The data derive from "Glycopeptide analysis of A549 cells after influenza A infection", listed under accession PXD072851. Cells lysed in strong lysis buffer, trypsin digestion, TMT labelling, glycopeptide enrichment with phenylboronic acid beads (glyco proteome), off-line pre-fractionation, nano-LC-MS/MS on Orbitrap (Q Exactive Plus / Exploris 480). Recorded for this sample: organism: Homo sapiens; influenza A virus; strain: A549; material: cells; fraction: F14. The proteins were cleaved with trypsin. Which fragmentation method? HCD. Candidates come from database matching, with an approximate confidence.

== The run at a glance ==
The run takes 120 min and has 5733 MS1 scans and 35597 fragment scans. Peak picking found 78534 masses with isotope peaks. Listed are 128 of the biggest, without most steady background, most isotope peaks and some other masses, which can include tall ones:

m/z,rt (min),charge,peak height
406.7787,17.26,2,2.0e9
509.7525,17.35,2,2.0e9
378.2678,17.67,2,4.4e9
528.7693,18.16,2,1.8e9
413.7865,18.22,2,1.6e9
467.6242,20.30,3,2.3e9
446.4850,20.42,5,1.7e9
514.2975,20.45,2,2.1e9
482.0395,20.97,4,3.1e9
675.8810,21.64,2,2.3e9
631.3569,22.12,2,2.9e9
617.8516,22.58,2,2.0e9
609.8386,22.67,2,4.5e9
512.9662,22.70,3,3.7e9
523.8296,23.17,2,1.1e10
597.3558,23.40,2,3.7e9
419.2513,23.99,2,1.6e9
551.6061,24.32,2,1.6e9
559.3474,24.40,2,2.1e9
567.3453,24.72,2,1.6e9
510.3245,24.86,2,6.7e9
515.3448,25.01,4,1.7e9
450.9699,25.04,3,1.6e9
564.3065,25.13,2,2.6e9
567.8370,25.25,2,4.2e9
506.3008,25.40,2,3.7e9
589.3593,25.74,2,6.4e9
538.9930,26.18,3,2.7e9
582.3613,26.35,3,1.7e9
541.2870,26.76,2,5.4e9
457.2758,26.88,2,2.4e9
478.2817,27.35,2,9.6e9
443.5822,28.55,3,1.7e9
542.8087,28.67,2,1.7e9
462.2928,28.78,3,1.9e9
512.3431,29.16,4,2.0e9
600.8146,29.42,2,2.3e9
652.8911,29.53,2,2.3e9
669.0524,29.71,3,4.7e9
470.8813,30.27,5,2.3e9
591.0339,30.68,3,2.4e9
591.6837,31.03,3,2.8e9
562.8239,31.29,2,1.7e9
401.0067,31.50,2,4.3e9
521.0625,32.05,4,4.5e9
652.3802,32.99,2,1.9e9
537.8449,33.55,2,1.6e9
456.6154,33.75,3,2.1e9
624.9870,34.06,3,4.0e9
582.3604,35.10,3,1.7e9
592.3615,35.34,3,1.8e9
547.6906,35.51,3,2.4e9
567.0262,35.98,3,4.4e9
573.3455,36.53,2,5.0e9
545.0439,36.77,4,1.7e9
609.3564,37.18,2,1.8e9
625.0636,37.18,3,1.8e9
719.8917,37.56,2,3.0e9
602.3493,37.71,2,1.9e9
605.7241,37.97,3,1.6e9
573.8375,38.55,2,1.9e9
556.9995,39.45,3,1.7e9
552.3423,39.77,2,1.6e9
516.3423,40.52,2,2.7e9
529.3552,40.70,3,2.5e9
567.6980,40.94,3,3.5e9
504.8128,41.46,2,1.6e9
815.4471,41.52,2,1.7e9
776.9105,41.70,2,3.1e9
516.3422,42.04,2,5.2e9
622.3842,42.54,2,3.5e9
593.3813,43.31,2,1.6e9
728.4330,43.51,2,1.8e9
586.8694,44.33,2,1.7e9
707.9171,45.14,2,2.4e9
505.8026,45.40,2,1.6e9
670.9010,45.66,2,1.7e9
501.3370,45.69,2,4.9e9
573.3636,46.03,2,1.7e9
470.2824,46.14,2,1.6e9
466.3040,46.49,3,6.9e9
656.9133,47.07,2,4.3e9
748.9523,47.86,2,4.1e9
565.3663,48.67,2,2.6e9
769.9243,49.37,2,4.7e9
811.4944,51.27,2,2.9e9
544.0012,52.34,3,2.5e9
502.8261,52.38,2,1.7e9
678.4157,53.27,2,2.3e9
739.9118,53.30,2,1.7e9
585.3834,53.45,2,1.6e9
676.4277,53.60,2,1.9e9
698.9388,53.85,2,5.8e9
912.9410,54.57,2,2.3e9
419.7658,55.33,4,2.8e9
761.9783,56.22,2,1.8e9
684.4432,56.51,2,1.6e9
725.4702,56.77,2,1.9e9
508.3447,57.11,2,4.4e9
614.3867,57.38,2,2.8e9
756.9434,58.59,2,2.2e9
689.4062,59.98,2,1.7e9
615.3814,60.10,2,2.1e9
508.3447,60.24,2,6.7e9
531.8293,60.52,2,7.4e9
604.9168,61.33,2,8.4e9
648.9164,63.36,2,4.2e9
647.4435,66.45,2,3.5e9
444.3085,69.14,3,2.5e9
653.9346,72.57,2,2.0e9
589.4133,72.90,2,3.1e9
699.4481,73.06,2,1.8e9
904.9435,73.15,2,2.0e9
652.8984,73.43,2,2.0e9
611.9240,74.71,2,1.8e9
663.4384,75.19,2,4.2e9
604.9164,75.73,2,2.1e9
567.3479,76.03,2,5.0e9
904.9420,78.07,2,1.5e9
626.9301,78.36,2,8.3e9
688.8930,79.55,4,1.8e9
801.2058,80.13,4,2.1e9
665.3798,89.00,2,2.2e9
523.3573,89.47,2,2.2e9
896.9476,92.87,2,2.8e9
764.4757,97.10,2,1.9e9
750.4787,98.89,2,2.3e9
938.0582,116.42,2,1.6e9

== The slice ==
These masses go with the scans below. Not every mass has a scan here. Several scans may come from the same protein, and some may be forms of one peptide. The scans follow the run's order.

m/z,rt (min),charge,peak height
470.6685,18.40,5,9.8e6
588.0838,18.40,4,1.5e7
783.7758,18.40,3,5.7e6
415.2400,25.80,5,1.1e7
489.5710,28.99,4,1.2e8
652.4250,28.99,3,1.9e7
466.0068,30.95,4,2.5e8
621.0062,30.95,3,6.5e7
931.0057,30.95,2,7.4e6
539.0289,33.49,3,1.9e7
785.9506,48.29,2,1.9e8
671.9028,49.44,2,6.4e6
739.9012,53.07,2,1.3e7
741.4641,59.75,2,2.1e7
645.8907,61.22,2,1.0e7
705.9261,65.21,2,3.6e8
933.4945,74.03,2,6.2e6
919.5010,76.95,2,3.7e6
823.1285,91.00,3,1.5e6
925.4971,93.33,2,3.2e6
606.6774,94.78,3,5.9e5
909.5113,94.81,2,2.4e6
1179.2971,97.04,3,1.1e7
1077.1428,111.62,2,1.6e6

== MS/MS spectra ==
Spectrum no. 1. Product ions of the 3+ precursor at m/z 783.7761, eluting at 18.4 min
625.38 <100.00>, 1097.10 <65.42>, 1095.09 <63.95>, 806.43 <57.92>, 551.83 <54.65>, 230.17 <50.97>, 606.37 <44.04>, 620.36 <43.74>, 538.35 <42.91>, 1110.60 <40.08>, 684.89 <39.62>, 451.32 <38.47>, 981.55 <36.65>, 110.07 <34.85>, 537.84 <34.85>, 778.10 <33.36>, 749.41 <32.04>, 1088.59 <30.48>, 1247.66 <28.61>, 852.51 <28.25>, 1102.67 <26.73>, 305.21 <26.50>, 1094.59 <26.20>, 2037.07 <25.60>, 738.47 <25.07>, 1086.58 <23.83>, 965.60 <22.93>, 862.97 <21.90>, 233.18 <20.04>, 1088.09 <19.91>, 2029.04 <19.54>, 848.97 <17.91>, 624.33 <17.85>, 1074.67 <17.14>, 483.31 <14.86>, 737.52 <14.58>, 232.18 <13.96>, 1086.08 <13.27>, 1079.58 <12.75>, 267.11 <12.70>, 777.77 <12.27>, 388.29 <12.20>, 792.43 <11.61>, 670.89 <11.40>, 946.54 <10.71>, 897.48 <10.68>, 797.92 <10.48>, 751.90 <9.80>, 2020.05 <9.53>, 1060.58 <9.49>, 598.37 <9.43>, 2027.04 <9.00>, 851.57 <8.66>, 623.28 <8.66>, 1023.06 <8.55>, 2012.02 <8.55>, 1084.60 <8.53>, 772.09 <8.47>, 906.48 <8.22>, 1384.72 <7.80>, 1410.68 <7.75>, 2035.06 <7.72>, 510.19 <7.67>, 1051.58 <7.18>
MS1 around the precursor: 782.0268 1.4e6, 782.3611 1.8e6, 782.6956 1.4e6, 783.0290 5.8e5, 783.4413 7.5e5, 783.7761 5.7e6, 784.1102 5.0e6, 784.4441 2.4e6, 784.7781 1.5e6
Proposed peptides:
- (tmtpro)-K(tmtpro)NNHHEENISSK(tmtpro) [secure, 99%]
Source protein: Spectrin alpha chain, non-erythrocytic 1 (SPTAN1, Q13813)
Explained peaks:
451.32	y(1)
538.35	y(2)
625.38	y(3)
738.47	y(4)
852.51	y(5)
981.55	y(6)
1110.60	y(7)
1247.66	y(8)
624.33	y(8)²⁺
1384.72	y(9)
737.52	b(1)
851.57	b(2)
965.60	b(3)
483.31	b(3)²⁺
1102.67	b(4)
551.83	b(4)²⁺
620.36	b(5)²⁺
684.89	b(6)²⁺
749.41	b(7)²⁺
806.43	b(8)²⁺
862.97	b(9)²⁺
906.48	b(10)²⁺
797.92	b(8)-NH3²⁺
897.48	b(10)-H2O²⁺
1074.67	a(4)
777.77	prec-H2O³⁺
778.10	prec-NH3³⁺
267.11	int(HE)
510.19	int(HEEN)
110.07	Imm-H
305.21	cleaved tag

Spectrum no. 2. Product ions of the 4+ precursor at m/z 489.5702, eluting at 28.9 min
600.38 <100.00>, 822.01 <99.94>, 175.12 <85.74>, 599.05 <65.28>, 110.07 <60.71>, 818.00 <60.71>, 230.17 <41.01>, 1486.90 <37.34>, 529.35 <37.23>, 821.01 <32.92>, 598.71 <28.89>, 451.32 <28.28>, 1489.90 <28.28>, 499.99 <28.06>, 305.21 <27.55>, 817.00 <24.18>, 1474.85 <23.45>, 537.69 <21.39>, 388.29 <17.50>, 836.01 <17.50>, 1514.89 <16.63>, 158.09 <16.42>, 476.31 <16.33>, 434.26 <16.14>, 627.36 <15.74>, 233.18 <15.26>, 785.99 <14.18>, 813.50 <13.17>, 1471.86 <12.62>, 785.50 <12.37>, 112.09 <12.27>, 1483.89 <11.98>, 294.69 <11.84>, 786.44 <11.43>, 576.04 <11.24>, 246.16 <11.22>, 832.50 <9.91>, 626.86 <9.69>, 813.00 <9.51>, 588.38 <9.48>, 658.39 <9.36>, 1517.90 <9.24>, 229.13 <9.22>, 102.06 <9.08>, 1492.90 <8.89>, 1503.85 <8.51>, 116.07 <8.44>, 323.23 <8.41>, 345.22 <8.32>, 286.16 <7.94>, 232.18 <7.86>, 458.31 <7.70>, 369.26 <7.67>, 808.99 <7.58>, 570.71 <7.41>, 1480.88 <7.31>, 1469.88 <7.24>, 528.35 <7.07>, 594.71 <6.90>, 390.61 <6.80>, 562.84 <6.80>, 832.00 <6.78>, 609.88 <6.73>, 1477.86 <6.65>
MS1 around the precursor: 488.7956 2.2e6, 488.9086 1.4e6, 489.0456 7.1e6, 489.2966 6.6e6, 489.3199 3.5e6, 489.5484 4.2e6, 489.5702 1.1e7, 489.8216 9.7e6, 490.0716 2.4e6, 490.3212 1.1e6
Proposed peptides:
- (tmtpro)-K(tmtpro)K(tmtpro)QEALVAR [secure, 99%]
Source protein: Spectrin alpha chain, non-erythrocytic 1 (SPTAN1, Q13813)
Explained peaks:
175.12	y(1)
246.16	y(2)
345.22	y(3)
458.31	y(4)
529.35	y(5)
658.39	y(6)
609.88	y(8)²⁺
369.26	b(1)²⁺
390.61	b(2)³⁺
476.31	b(4)³⁺
499.99	b(5)³⁺
537.69	b(6)³⁺
570.71	b(7)³⁺
158.09	y(1)-NH3
229.13	y(2)-NH3
102.06	Imm-E
112.09	Imm-R-NH3
305.21	cleaved tag

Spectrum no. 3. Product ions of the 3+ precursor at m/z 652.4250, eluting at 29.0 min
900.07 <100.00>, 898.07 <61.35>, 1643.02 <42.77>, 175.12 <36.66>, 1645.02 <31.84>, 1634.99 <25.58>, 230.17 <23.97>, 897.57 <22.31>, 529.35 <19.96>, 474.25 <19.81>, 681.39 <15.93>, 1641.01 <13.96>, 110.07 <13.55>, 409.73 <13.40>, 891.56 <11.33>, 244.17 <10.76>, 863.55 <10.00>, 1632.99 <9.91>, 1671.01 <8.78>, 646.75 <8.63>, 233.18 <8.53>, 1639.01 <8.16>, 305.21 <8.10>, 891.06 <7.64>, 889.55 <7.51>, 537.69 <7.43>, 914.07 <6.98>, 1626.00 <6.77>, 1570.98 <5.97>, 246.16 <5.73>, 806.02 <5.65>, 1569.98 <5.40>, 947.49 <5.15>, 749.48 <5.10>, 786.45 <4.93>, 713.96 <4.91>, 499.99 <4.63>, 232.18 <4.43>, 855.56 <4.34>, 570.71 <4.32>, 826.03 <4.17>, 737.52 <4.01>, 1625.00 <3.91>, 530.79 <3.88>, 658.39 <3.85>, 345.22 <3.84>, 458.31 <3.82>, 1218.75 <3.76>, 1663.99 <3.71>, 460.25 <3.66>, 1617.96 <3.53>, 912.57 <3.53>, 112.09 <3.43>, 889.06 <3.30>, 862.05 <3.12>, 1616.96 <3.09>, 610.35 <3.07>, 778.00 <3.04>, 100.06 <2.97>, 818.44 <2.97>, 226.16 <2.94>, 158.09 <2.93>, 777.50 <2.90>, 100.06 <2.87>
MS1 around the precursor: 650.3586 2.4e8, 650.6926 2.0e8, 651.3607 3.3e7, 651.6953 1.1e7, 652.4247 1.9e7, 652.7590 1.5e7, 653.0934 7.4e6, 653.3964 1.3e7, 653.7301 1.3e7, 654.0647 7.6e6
The same neutral mass as scan 2, at another charge and at about the same time. Recurring here: that scan's y(1), y(2), y(3), y(4), y(5) and y(6).
Proposed peptides:
- (tmtpro)-K(tmtpro)K(tmtpro)QEALVAR [secure, 99%]
Source protein: Spectrin alpha chain, non-erythrocytic 1 (SPTAN1, Q13813)
Explained peaks:
175.12	y(1)
246.16	y(2)
345.22	y(3)
458.31	y(4)
529.35	y(5)
658.39	y(6)
786.45	y(7)
1218.75	y(8)
737.52	b(1)
713.96	b(4)²⁺
749.48	b(5)²⁺
806.02	b(6)²⁺
855.56	b(7)²⁺
158.09	y(1)-NH3
646.75	prec-NH3³⁺
112.09	Imm-R-NH3
305.21	cleaved tag

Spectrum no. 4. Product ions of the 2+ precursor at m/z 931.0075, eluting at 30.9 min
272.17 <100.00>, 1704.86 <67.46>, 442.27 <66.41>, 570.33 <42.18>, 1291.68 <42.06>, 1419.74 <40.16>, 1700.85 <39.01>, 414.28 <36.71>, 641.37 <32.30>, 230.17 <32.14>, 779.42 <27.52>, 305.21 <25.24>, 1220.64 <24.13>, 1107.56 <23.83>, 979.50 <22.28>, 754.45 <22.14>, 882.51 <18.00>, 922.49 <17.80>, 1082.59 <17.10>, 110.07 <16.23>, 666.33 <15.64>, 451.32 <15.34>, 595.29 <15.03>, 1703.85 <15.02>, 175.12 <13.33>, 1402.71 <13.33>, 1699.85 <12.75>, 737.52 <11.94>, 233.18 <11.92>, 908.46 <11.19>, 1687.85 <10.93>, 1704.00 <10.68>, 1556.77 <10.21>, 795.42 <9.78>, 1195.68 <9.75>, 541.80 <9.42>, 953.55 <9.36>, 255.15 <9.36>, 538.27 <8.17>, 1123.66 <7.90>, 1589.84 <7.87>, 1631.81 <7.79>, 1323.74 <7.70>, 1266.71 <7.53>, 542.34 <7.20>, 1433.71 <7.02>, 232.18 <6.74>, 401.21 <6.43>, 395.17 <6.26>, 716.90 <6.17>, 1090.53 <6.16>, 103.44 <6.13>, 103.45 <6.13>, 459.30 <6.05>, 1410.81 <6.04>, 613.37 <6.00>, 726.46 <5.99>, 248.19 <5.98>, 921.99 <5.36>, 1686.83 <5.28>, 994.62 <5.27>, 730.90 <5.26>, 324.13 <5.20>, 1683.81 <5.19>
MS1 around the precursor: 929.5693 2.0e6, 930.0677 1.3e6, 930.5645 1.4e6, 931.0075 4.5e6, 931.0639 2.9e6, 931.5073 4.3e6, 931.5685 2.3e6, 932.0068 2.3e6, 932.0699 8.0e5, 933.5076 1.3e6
Proposed peptides:
- (tmtpro)-HQALQAEIAGHEPR [secure, 99%]
Source protein: Spectrin alpha chain, non-erythrocytic 1 (SPTAN1, Q13813)
Explained peaks:
175.12	y(1)
272.17	y(2)
401.21	y(3)
538.27	y(4)
595.29	y(5)
666.33	y(6)
779.42	y(7)
908.46	y(8)
979.50	y(9)
1107.56	y(10)
1220.64	y(11)
1291.68	y(12)
1419.74	y(13)
442.27	b(1)
570.33	b(2)
641.37	b(3)
754.45	b(4)
882.51	b(5)
953.55	b(6)
1082.59	b(7)
541.80	b(7)²⁺
1195.68	b(8)
1266.71	b(9)
1323.74	b(10)
730.90	b(11)²⁺
1589.84	b(12)
795.42	b(12)²⁺
255.15	y(2)-NH3
1090.53	y(10)-NH3
1402.71	y(13)-NH3
414.28	a(1)
542.34	a(2)
613.37	a(3)
726.46	a(4)
922.49	prec-NH3²⁺
324.13	int(GHE)
395.17	int(AGHE)
110.07	Imm-H
305.21	cleaved tag

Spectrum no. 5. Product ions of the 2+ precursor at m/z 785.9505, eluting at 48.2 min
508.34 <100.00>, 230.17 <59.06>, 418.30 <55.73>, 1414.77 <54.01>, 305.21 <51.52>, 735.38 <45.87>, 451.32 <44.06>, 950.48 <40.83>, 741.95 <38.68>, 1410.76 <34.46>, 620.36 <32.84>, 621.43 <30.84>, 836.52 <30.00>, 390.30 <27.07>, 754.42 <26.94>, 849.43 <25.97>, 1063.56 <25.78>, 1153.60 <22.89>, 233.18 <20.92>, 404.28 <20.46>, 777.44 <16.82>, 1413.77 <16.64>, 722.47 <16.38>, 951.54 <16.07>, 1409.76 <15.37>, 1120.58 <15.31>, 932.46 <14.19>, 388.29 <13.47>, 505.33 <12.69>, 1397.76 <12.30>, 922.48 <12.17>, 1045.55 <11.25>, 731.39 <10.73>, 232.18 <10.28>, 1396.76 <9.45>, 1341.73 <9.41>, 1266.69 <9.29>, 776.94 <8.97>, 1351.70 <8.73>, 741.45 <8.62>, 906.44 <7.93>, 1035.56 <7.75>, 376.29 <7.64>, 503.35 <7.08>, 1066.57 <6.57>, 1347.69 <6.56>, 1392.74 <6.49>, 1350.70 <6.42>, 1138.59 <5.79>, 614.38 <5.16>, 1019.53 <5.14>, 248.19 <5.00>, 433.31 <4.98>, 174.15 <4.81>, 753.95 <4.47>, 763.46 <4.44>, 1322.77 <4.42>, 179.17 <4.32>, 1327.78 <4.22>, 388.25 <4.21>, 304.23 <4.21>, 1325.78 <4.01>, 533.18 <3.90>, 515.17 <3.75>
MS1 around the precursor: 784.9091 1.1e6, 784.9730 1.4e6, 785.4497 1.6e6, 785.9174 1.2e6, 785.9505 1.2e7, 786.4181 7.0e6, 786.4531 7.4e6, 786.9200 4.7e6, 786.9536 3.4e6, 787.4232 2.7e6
Proposed peptides:
- (tmtpro)-LSDDNTIGK(tmtpro) [secure, 99%]
Source protein: Spectrin alpha chain, non-erythrocytic 1 (SPTAN1, Q13813)
Explained peaks:
451.32	y(1)
508.34	y(2)
621.43	y(3)
722.47	y(4)
836.52	y(5)
951.54	y(6)
1066.57	y(7)
1153.60	y(8)
418.30	b(1)
505.33	b(2)
620.36	b(3)
735.38	b(4)
849.43	b(5)
950.48	b(6)
1063.56	b(7)
1120.58	b(8)
433.31	y(1)-H2O
932.46	b(6)-H2O
1045.55	b(7)-H2O
390.30	a(1)
922.48	a(6)
1035.56	a(7)
776.94	prec-H2O²⁺
777.44	prec-NH3²⁺
305.21	cleaved tag

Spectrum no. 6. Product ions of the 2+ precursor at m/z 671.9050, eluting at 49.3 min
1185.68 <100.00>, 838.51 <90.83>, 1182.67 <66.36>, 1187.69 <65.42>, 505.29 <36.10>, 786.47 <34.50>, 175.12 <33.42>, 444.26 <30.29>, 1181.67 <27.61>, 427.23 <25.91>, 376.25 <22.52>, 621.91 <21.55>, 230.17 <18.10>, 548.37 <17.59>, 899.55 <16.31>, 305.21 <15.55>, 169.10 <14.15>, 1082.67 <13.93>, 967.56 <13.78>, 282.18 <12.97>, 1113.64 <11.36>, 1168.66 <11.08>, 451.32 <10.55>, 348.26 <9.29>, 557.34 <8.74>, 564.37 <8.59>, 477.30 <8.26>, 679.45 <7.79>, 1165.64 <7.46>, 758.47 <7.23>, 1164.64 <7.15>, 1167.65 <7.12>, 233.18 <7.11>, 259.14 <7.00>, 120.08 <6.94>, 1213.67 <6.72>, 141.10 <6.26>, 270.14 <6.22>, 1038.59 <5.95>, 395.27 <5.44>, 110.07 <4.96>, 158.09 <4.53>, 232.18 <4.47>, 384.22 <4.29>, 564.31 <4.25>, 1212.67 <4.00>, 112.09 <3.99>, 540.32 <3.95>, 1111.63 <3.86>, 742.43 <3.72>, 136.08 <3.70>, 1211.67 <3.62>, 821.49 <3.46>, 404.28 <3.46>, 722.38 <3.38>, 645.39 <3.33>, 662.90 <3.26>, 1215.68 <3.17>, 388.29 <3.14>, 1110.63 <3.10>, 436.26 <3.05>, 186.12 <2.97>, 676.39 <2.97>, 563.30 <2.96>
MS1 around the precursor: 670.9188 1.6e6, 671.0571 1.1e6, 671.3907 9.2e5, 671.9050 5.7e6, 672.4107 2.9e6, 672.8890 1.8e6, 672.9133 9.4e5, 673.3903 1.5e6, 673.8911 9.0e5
Proposed peptides:
- (tmtpro)-AEPAIIPATR [secure, 99%]
Source protein: Katanin p80 WD40 repeat-containing subunit B1 (KATNB1, Q9BVA0)
Explained peaks:
175.12	y(1)
444.26	y(4)
557.34	y(5)
838.51	y(8)
967.56	y(9)
376.25	b(1)
505.29	b(2)
786.47	b(5)
899.55	b(6)
158.09	y(1)-NH3
259.14	y(2)-NH3
427.23	y(4)-NH3
540.32	y(5)-NH3
821.49	y(8)-NH3
348.26	a(1)
477.30	a(2)
758.47	a(5)
662.90	prec-H2O²⁺
270.14	int(PAT)
282.18	int(PAI)
395.27	int(PAII)
112.09	Imm-R-NH3
305.21	cleaved tag

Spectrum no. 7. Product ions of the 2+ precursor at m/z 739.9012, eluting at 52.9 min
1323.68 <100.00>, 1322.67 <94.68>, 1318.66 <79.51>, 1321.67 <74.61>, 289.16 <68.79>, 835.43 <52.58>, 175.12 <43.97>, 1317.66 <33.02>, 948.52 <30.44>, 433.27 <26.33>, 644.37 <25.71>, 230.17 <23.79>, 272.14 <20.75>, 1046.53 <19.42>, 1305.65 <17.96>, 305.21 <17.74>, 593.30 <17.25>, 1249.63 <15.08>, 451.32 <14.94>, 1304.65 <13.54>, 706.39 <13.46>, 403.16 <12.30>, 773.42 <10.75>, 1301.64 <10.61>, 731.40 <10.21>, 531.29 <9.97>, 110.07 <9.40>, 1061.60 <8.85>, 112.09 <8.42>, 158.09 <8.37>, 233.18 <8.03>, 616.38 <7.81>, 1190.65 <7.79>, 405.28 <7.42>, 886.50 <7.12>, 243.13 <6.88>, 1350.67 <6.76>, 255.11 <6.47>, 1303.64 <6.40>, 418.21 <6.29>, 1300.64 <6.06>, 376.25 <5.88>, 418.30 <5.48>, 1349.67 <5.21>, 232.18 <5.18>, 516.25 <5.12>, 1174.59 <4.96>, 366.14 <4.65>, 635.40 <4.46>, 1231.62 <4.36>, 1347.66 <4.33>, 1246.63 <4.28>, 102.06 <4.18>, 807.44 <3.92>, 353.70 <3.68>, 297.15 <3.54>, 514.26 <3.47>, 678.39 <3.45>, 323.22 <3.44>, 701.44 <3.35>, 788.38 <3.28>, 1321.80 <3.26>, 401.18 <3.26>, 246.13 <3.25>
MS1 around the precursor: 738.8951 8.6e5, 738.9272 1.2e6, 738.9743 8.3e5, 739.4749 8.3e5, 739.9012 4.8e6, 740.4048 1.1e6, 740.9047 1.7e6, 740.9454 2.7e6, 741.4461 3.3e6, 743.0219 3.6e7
Proposed peptides:
- (tmtpro)-QC(cam)IEIIENR [secure, 99%]
Source protein: GA-binding protein subunit beta-1 (GABPB1, Q06547)
Explained peaks:
175.12	y(1)
289.16	y(2)
418.21	y(3)
531.29	y(4)
644.37	y(5)
773.42	y(6)
886.50	y(7)
1046.53	y(8)
433.27	b(1)
593.30	b(2)
706.39	b(3)
835.43	b(4)
948.52	b(5)
1061.60	b(6)
1190.65	b(7)
158.09	y(1)-NH3
272.14	y(2)-NH3
401.18	y(3)-NH3
514.26	y(4)-NH3
405.28	a(1)
678.39	a(3)
807.44	a(4)
731.40	prec-NH3²⁺
403.16	int(C(cam)IE)
516.25	int(C(cam)IEI)
102.06	Imm-E
112.09	Imm-R-NH3
305.21	cleaved tag

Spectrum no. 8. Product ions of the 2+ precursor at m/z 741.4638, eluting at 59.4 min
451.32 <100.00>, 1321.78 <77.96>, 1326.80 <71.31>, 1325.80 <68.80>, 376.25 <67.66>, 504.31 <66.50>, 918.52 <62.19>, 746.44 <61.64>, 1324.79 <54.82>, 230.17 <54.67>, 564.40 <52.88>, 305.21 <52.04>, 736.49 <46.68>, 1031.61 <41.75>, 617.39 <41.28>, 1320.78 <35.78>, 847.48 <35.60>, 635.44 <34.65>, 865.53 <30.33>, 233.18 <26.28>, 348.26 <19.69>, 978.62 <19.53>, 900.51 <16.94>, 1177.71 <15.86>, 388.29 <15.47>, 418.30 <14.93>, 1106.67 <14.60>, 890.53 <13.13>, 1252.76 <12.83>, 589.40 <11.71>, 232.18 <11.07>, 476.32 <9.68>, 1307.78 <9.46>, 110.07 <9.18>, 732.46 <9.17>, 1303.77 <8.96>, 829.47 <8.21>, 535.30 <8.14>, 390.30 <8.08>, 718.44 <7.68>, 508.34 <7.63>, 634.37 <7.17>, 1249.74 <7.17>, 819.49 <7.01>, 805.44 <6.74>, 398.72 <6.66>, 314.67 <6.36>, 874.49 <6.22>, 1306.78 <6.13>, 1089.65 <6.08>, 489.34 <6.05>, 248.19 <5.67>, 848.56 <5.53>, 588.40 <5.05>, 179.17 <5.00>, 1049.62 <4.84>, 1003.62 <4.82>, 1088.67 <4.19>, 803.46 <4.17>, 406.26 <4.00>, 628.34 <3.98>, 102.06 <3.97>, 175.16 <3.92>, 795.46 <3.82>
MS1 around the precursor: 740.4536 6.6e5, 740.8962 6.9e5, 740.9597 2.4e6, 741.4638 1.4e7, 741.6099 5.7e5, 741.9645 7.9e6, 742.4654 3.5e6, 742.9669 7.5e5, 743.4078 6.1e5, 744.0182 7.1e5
Proposed peptides:
- (tmtpro)-AQLETALK(tmtpro) [probable, 90%]
- (tmtpro)-TEVGGGILK(tmtpro) [outside chance, 5%]
Explained peaks under the best match:
451.32	y(1)
564.40	y(2)
635.44	y(3)
736.49	y(4)
865.53	y(5)
978.62	y(6)
1106.67	y(7)
376.25	b(1)
504.31	b(2)
617.39	b(3)
746.44	b(4)
847.48	b(5)
918.52	b(6)
1031.61	b(7)
1088.67	y(7)-H2O
1089.65	y(7)-NH3
829.47	b(5)-H2O
900.51	b(6)-H2O
348.26	a(1)
476.32	a(2)
589.40	a(3)
819.49	a(5)
890.53	a(6)
1003.62	a(7)
732.46	prec-H2O²⁺
102.06	Imm-E
305.21	cleaved tag

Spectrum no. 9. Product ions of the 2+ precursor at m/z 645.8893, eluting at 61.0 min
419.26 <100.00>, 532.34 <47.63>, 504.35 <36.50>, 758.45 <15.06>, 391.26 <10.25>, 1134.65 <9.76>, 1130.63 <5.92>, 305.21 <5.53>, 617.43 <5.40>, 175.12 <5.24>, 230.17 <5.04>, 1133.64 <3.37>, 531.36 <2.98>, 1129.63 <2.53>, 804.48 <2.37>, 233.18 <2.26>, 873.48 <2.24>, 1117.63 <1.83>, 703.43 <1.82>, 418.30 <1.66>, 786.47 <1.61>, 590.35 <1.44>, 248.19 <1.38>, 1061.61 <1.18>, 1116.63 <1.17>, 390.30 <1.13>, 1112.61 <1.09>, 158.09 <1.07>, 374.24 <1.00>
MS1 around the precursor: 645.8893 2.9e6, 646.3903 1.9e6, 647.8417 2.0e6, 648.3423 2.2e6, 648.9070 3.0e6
Proposed peptides:
- (tmtpro)-IDGITIQAR [probable, 90%]
Source protein: Spectrin alpha chain, non-erythrocytic 1 (SPTAN1, Q13813)
Explained peaks:
175.12	y(1)
758.45	y(7)
873.48	y(8)
418.30	b(1)
590.35	b(3)
703.43	b(4)
804.48	b(5)
158.09	y(1)-NH3
786.47	b(5)-H2O
390.30	a(1)
305.21	cleaved tag

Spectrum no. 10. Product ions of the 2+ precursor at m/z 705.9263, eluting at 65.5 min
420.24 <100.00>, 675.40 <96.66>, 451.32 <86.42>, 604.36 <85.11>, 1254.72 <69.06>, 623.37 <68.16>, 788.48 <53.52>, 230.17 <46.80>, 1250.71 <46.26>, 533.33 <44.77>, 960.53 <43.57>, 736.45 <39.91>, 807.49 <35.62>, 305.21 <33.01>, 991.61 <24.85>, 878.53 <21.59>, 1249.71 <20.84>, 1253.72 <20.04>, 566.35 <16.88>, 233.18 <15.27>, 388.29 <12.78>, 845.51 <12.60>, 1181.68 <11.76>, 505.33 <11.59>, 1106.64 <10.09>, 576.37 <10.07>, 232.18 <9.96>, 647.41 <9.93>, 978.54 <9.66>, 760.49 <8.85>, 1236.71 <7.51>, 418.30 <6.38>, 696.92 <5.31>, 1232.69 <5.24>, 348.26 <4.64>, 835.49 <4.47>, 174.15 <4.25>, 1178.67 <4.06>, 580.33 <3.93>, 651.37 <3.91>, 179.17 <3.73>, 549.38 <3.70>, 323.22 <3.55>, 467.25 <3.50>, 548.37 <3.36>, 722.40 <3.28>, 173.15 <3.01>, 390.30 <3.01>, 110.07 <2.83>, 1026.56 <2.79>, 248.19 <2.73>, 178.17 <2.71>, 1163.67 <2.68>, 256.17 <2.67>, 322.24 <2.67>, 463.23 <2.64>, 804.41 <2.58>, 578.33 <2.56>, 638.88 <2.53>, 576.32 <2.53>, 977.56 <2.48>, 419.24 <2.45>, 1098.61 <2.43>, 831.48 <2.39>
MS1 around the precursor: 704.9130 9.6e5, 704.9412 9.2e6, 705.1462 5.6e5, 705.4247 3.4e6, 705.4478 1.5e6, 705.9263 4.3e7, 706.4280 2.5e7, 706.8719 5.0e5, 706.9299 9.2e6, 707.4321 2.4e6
Proposed peptides:
- (tmtpro)-DLAALGDK(tmtpro) [secure, 99%]
Source protein: Spectrin alpha chain, non-erythrocytic 1 (SPTAN1, Q13813)
Explained peaks:
451.32	y(1)
566.35	y(2)
623.37	y(3)
736.45	y(4)
807.49	y(5)
878.53	y(6)
991.61	y(7)
420.24	b(1)
533.33	b(2)
604.36	b(3)
675.40	b(4)
788.48	b(5)
845.51	b(6)
960.53	b(7)
505.33	a(2)
576.37	a(3)
647.41	a(4)
760.49	a(5)
696.92	prec-H2O²⁺
256.17	int(LAA)
305.21	cleaved tag

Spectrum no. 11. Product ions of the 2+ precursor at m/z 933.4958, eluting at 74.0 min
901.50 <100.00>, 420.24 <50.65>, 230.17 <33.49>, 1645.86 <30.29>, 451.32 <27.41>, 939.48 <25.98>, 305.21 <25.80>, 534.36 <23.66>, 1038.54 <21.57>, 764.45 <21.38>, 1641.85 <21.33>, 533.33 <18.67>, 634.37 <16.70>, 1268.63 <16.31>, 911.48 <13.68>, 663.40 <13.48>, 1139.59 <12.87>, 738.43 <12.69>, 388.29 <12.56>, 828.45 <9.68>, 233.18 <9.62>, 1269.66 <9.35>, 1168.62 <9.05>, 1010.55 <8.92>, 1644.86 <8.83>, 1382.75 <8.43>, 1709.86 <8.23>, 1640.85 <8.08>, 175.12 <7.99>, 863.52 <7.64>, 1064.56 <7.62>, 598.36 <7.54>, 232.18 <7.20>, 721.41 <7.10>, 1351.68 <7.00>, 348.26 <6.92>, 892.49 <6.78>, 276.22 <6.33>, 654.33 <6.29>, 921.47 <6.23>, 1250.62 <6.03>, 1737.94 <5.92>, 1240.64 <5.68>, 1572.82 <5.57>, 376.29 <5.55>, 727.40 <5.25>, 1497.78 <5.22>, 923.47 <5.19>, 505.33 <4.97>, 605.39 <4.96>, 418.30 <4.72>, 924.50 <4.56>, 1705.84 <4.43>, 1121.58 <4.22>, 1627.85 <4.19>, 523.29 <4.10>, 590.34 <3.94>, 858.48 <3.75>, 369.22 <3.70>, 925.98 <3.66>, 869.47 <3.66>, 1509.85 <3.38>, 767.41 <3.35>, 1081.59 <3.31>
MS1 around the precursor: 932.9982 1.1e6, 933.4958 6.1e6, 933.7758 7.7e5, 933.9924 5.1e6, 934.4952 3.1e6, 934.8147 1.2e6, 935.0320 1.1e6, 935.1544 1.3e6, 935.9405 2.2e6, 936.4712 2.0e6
Proposed peptides:
- (tmtpro)-DLTSW(diox)VTEM(ox)K(tmtpro) [probable, 90%]
Source protein: Spectrin alpha chain, non-erythrocytic 1 (SPTAN1, Q13813)
Explained peaks:
451.32	y(1)
598.36	y(2)
727.40	y(3)
828.45	y(4)
420.24	b(1)
533.33	b(2)
634.37	b(3)
721.41	b(4)
939.48	b(5)
1038.54	b(6)
1139.59	b(7)
1268.63	b(8)
534.36	y(2)-CH4SO
663.40	y(3)-CH4SO
764.45	y(4)-CH4SO
863.52	y(5)-CH4SO
1081.59	y(6)-CH4SO
1168.62	y(7)-CH4SO
1382.75	y(9)-CH4SO
921.47	b(5)-H2O
1121.58	b(7)-H2O
1250.62	b(8)-H2O
1351.68	b(9)-CH4SO
505.33	a(2)
911.48	a(5)
1010.55	a(6)
1240.64	a(8)
901.50	prec-CH4SO²⁺
305.21	cleaved tag

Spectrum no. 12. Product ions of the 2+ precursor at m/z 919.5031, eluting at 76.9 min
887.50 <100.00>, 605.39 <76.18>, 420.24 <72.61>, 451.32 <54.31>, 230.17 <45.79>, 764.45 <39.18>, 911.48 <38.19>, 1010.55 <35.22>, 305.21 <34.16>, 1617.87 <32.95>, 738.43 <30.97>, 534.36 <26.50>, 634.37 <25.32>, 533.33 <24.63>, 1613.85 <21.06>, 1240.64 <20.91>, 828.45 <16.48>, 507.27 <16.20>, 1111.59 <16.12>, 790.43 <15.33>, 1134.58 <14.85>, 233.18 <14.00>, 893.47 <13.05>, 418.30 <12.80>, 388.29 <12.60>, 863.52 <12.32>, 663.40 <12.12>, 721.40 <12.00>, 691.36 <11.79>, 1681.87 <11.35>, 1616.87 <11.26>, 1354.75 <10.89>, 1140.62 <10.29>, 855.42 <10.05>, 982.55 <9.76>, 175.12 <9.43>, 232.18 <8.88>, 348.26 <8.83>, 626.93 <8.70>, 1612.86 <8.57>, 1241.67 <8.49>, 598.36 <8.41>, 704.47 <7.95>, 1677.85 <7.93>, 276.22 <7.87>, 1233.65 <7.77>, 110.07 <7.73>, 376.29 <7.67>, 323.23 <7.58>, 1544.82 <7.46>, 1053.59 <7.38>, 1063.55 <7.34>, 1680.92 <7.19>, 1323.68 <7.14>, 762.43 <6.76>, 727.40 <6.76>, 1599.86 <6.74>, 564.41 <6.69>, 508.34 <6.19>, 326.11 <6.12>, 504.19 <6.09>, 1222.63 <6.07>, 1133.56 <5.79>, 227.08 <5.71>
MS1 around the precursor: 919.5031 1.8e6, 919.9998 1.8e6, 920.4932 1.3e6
Relative to scan 11, the neutral mass is about 27.99 Da lighter. Shared peaks include that scan's b(1), b(2), b(3), b(4), y(1), y(2), y(3) and y(4). Moved by the same mass: that scan's b(5) to 911.48, b(6) to 1010.55, b(7) to 1111.59, b(8) to 1240.64.
Proposed peptides:
- (tmtpro)-DLTSW(kyn)VTEM(ox)K(tmtpro) [probable, 90%]
Source protein: Spectrin alpha chain, non-erythrocytic 1 (SPTAN1, Q13813)
Explained peaks:
451.32	y(1)
598.36	y(2)
727.40	y(3)
828.45	y(4)
420.24	b(1)
533.33	b(2)
634.37	b(3)
721.40	b(4)
911.48	b(5)
1010.55	b(6)
1111.59	b(7)
1240.64	b(8)
534.36	y(2)-CH4SO
663.40	y(3)-CH4SO
764.45	y(4)-CH4SO
863.52	y(5)-CH4SO
1053.59	y(6)-CH4SO
1140.62	y(7)-CH4SO
1241.67	y(8)-CH4SO
1354.75	y(9)-CH4SO
893.47	b(5)-H2O
1222.63	b(8)-H2O
1323.68	b(9)-CH4SO
982.55	a(6)
887.50	prec-CH4SO²⁺
305.21	cleaved tag

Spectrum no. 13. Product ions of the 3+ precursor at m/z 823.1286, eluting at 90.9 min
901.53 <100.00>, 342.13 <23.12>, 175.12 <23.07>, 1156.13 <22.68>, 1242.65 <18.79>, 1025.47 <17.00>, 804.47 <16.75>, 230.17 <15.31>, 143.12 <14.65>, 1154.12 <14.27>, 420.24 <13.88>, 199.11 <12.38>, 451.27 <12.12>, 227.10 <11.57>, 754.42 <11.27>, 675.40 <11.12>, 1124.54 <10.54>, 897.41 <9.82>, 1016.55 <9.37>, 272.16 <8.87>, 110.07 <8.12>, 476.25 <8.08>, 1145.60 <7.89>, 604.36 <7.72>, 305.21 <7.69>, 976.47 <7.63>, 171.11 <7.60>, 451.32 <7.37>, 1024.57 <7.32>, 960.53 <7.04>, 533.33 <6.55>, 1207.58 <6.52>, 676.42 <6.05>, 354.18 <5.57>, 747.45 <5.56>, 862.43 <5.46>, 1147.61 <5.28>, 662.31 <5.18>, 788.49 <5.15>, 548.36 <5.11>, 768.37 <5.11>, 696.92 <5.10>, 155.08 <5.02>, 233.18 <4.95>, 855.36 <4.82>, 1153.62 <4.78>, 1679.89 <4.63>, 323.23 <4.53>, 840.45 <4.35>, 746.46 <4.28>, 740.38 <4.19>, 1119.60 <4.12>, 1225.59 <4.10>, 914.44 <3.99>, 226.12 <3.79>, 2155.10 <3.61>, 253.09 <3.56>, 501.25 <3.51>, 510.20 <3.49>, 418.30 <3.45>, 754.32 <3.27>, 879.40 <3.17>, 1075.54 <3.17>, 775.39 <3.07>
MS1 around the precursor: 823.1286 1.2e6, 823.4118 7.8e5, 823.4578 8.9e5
Compared with scan 10, this peptide measures about 1056.53 Da heavier. Recurring here: that scan's b(1), b(2), b(3), b(4), b(5) and b(7). Shifted by that mass: scan 10's y(3) to 1679.89 (y(13) here).
Proposed peptides:
- (tmtpro)-DLAALGDK(tmtpro)VNSLGETAER [secure, 99%]
Source protein: Spectrin alpha chain, non-erythrocytic 1 (SPTAN1, Q13813)
Explained peaks:
175.12	y(1)
476.25	y(4)
662.31	y(6)
775.39	y(7)
862.43	y(8)
976.47	y(9)
1075.54	y(10)
754.42	y(11)²⁺
1679.89	y(13)
840.45	y(13)²⁺
1024.57	y(17)²⁺
420.24	b(1)
533.33	b(2)
604.36	b(3)
675.40	b(4)
788.49	b(5)
960.53	b(7)
696.92	b(8)²⁺
746.46	b(9)²⁺
305.21	cleaved tag

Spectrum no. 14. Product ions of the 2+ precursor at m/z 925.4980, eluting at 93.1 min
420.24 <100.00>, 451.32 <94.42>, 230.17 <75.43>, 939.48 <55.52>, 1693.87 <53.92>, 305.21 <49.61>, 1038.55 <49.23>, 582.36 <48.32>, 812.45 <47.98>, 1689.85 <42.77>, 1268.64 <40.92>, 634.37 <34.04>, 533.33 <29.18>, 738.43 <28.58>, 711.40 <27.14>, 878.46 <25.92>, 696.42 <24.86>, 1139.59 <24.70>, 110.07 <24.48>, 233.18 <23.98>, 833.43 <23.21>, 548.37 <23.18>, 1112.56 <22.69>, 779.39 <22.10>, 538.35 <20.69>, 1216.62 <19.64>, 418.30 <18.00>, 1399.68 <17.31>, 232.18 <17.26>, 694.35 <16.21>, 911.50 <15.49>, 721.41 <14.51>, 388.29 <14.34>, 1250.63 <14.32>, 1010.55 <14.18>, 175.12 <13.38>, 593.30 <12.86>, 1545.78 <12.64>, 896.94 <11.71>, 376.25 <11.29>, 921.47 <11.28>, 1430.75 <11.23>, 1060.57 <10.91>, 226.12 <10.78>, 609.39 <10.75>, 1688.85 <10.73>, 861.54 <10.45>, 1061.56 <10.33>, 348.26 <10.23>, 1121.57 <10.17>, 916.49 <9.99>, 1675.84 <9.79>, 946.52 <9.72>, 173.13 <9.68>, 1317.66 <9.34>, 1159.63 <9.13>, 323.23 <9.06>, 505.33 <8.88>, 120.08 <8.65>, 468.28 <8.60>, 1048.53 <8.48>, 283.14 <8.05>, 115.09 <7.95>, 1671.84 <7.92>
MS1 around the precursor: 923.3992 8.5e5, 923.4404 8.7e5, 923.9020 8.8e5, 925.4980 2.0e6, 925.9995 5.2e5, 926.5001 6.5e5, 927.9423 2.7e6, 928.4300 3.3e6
Against scan 11, this peptide measures about 16.00 Da lighter. The peaks in common include scan 11's b(2), b(3), b(4), b(5), b(6), b(7), b(8) and y(1). Moved by the same mass: that scan's y(2) to 582.36, y(3) to 711.40, y(4) to 812.45.
Proposed peptides:
- (tmtpro)-DLTSW(diox)VTEMK(tmtpro) [probable, 90%]
Source protein: Spectrin alpha chain, non-erythrocytic 1 (SPTAN1, Q13813)
Explained peaks:
451.32	y(1)
582.36	y(2)
711.40	y(3)
812.45	y(4)
1216.62	y(7)
1317.66	y(8)
1430.75	y(9)
420.24	b(1)
533.33	b(2)
634.37	b(3)
721.41	b(4)
939.48	b(5)
1038.55	b(6)
1139.59	b(7)
1268.64	b(8)
1399.68	b(9)
1112.56	y(6)-NH3
921.47	b(5)-H2O
1121.57	b(7)-H2O
1250.63	b(8)-H2O
505.33	a(2)
1010.55	a(6)
916.49	prec-H2O²⁺
305.21	cleaved tag

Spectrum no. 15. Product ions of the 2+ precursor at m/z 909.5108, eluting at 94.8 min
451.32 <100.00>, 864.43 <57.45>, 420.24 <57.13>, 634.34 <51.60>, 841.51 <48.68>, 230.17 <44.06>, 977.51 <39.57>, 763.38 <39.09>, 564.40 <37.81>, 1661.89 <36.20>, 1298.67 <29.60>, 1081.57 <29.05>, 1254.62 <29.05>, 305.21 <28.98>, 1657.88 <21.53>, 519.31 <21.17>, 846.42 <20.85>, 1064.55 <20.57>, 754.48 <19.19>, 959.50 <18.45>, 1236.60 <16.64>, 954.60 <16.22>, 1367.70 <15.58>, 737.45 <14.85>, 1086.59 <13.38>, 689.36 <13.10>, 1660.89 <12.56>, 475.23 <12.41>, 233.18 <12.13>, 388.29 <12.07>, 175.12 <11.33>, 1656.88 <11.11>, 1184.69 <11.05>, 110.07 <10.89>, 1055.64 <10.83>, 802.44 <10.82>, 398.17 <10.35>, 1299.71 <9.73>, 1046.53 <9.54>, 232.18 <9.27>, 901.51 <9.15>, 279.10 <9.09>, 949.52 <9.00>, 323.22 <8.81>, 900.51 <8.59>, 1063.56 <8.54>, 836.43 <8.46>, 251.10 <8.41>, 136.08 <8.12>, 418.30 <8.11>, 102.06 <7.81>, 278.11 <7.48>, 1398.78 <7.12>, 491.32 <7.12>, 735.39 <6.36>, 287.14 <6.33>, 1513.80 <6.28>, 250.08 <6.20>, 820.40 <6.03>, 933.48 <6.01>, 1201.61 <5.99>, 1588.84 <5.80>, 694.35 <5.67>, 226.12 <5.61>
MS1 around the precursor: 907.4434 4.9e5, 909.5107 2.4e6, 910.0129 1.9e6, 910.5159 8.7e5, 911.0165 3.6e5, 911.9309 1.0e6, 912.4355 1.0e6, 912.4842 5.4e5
Proposed peptides:
- (tmtpro)-DVDETISW(kyn)IK(tmtpro) [probable, 90%]
Source protein: Spectrin alpha chain, non-erythrocytic 1 (SPTAN1, Q13813)
Explained peaks:
451.32	y(1)
564.40	y(2)
754.48	y(3)
841.51	y(4)
954.60	y(5)
1055.64	y(6)
1184.69	y(7)
1299.71	y(8)
1398.78	y(9)
420.24	b(1)
519.31	b(2)
634.34	b(3)
763.38	b(4)
864.43	b(5)
977.51	b(6)
1064.55	b(7)
1254.62	b(8)
1367.70	b(9)
737.45	y(3)-NH3
846.42	b(5)-H2O
959.50	b(6)-H2O
1046.53	b(7)-H2O
1236.60	b(8)-H2O
491.32	a(2)
735.39	a(4)
836.43	a(5)
949.52	a(6)
900.51	prec-H2O²⁺
278.11	int(SW(kyn))
102.06	Imm-E
305.21	cleaved tag

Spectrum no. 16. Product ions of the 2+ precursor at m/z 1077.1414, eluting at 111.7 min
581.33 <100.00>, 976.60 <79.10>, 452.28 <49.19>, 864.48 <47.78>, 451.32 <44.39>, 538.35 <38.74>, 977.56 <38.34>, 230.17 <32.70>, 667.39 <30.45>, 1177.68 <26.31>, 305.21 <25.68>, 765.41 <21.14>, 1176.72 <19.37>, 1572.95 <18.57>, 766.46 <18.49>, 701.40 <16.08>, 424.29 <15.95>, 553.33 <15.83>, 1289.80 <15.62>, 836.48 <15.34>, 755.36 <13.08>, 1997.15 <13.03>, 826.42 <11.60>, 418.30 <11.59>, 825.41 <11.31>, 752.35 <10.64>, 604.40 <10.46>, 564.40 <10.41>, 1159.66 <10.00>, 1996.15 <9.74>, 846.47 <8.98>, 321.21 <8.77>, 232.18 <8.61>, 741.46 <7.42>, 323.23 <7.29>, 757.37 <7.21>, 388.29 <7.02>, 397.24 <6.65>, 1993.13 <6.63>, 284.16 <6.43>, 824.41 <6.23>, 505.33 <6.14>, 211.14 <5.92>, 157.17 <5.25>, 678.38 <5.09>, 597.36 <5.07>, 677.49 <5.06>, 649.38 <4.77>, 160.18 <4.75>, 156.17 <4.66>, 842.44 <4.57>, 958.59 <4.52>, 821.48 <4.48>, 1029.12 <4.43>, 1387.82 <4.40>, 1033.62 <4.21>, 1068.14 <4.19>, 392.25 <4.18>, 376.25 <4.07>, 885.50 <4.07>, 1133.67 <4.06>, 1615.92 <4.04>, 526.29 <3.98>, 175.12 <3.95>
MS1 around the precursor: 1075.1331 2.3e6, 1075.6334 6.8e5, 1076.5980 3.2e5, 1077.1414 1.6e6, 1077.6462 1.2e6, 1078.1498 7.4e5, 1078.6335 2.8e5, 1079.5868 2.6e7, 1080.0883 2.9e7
Proposed peptides:
- (tmtpro)-FEPSVIVTPLVESK(tmtpro) [secure, 99%]
Source protein: CASP8-associated protein 2 (CASP8AP2, Q9UKL3)
Explained peaks:
451.32	y(1)
538.35	y(2)
667.39	y(3)
766.46	y(4)
976.60	y(6)
1176.72	y(8)
1289.80	y(9)
1572.95	y(12)
452.28	b(1)
581.33	b(2)
678.38	b(3)
765.41	b(4)
864.48	b(5)
977.56	b(6)
1177.68	b(8)
1387.82	b(10)
1615.92	b(12)
649.38	y(3)-H2O
958.59	y(6)-H2O
846.47	b(5)-H2O
1159.66	b(8)-H2O
424.29	a(1)
553.33	a(2)
836.48	a(5)
1068.14	prec-H2O²⁺
211.14	int(PL)
284.16	int(PSV)
397.24	int(PSVI)
526.29	int(PLVES)
597.36	int(PSVIVT)
305.21	cleaved tag

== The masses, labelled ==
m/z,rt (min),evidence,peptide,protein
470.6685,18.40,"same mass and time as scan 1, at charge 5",(tmtpro)-K(tmtpro)NNHHEENISSK(tmtpro),SPTAN1
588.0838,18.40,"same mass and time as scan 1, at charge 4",(tmtpro)-K(tmtpro)NNHHEENISSK(tmtpro),SPTAN1
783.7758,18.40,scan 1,(tmtpro)-K(tmtpro)NNHHEENISSK(tmtpro),SPTAN1
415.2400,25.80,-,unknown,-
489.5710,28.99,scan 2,(tmtpro)-K(tmtpro)K(tmtpro)QEALVAR,SPTAN1
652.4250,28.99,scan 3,(tmtpro)-K(tmtpro)K(tmtpro)QEALVAR,SPTAN1
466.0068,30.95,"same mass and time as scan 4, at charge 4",(tmtpro)-HQALQAEIAGHEPR,SPTAN1
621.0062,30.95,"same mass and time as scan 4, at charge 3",(tmtpro)-HQALQAEIAGHEPR,SPTAN1
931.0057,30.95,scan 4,(tmtpro)-HQALQAEIAGHEPR,SPTAN1
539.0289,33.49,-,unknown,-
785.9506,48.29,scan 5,(tmtpro)-LSDDNTIGK(tmtpro),SPTAN1
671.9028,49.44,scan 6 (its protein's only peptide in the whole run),(tmtpro)-AEPAIIPATR,KATNB1 (rests on one peptide)
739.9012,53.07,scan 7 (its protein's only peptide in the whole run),(tmtpro)-QC(cam)IEIIENR,GABPB1 (rests on one peptide)
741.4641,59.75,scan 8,(tmtpro)-AQLETALK(tmtpro),-
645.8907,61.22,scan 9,(tmtpro)-IDGITIQAR,SPTAN1
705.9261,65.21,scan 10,(tmtpro)-DLAALGDK(tmtpro),SPTAN1
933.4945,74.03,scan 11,(tmtpro)-DLTSW(diox)VTEM(ox)K(tmtpro),SPTAN1
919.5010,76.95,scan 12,(tmtpro)-DLTSW(kyn)VTEM(ox)K(tmtpro),SPTAN1
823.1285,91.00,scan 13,(tmtpro)-DLAALGDK(tmtpro)VNSLGETAER,SPTAN1
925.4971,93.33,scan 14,(tmtpro)-DLTSW(diox)VTEMK(tmtpro),SPTAN1
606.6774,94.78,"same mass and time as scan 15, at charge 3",(tmtpro)-DVDETISW(kyn)IK(tmtpro),SPTAN1
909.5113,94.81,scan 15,(tmtpro)-DVDETISW(kyn)IK(tmtpro),SPTAN1
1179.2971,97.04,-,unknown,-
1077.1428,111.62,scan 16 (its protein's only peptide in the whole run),(tmtpro)-FEPSVIVTPLVESK(tmtpro),CASP8AP2 (rests on one peptide)

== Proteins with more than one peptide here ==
- Scans 1, 2, 3, 4, 5, 9, 10, 11, 12, 13, 14 and 15: 9 peptides of Spectrin alpha chain, non-erythrocytic 1 (SPTAN1, Q13813). These scans cover residues 263-272, 372-381, 734-742, 757-765, 826-839, 1281-1298, 1830-1838 and 1939-1950 of its 2472 residues.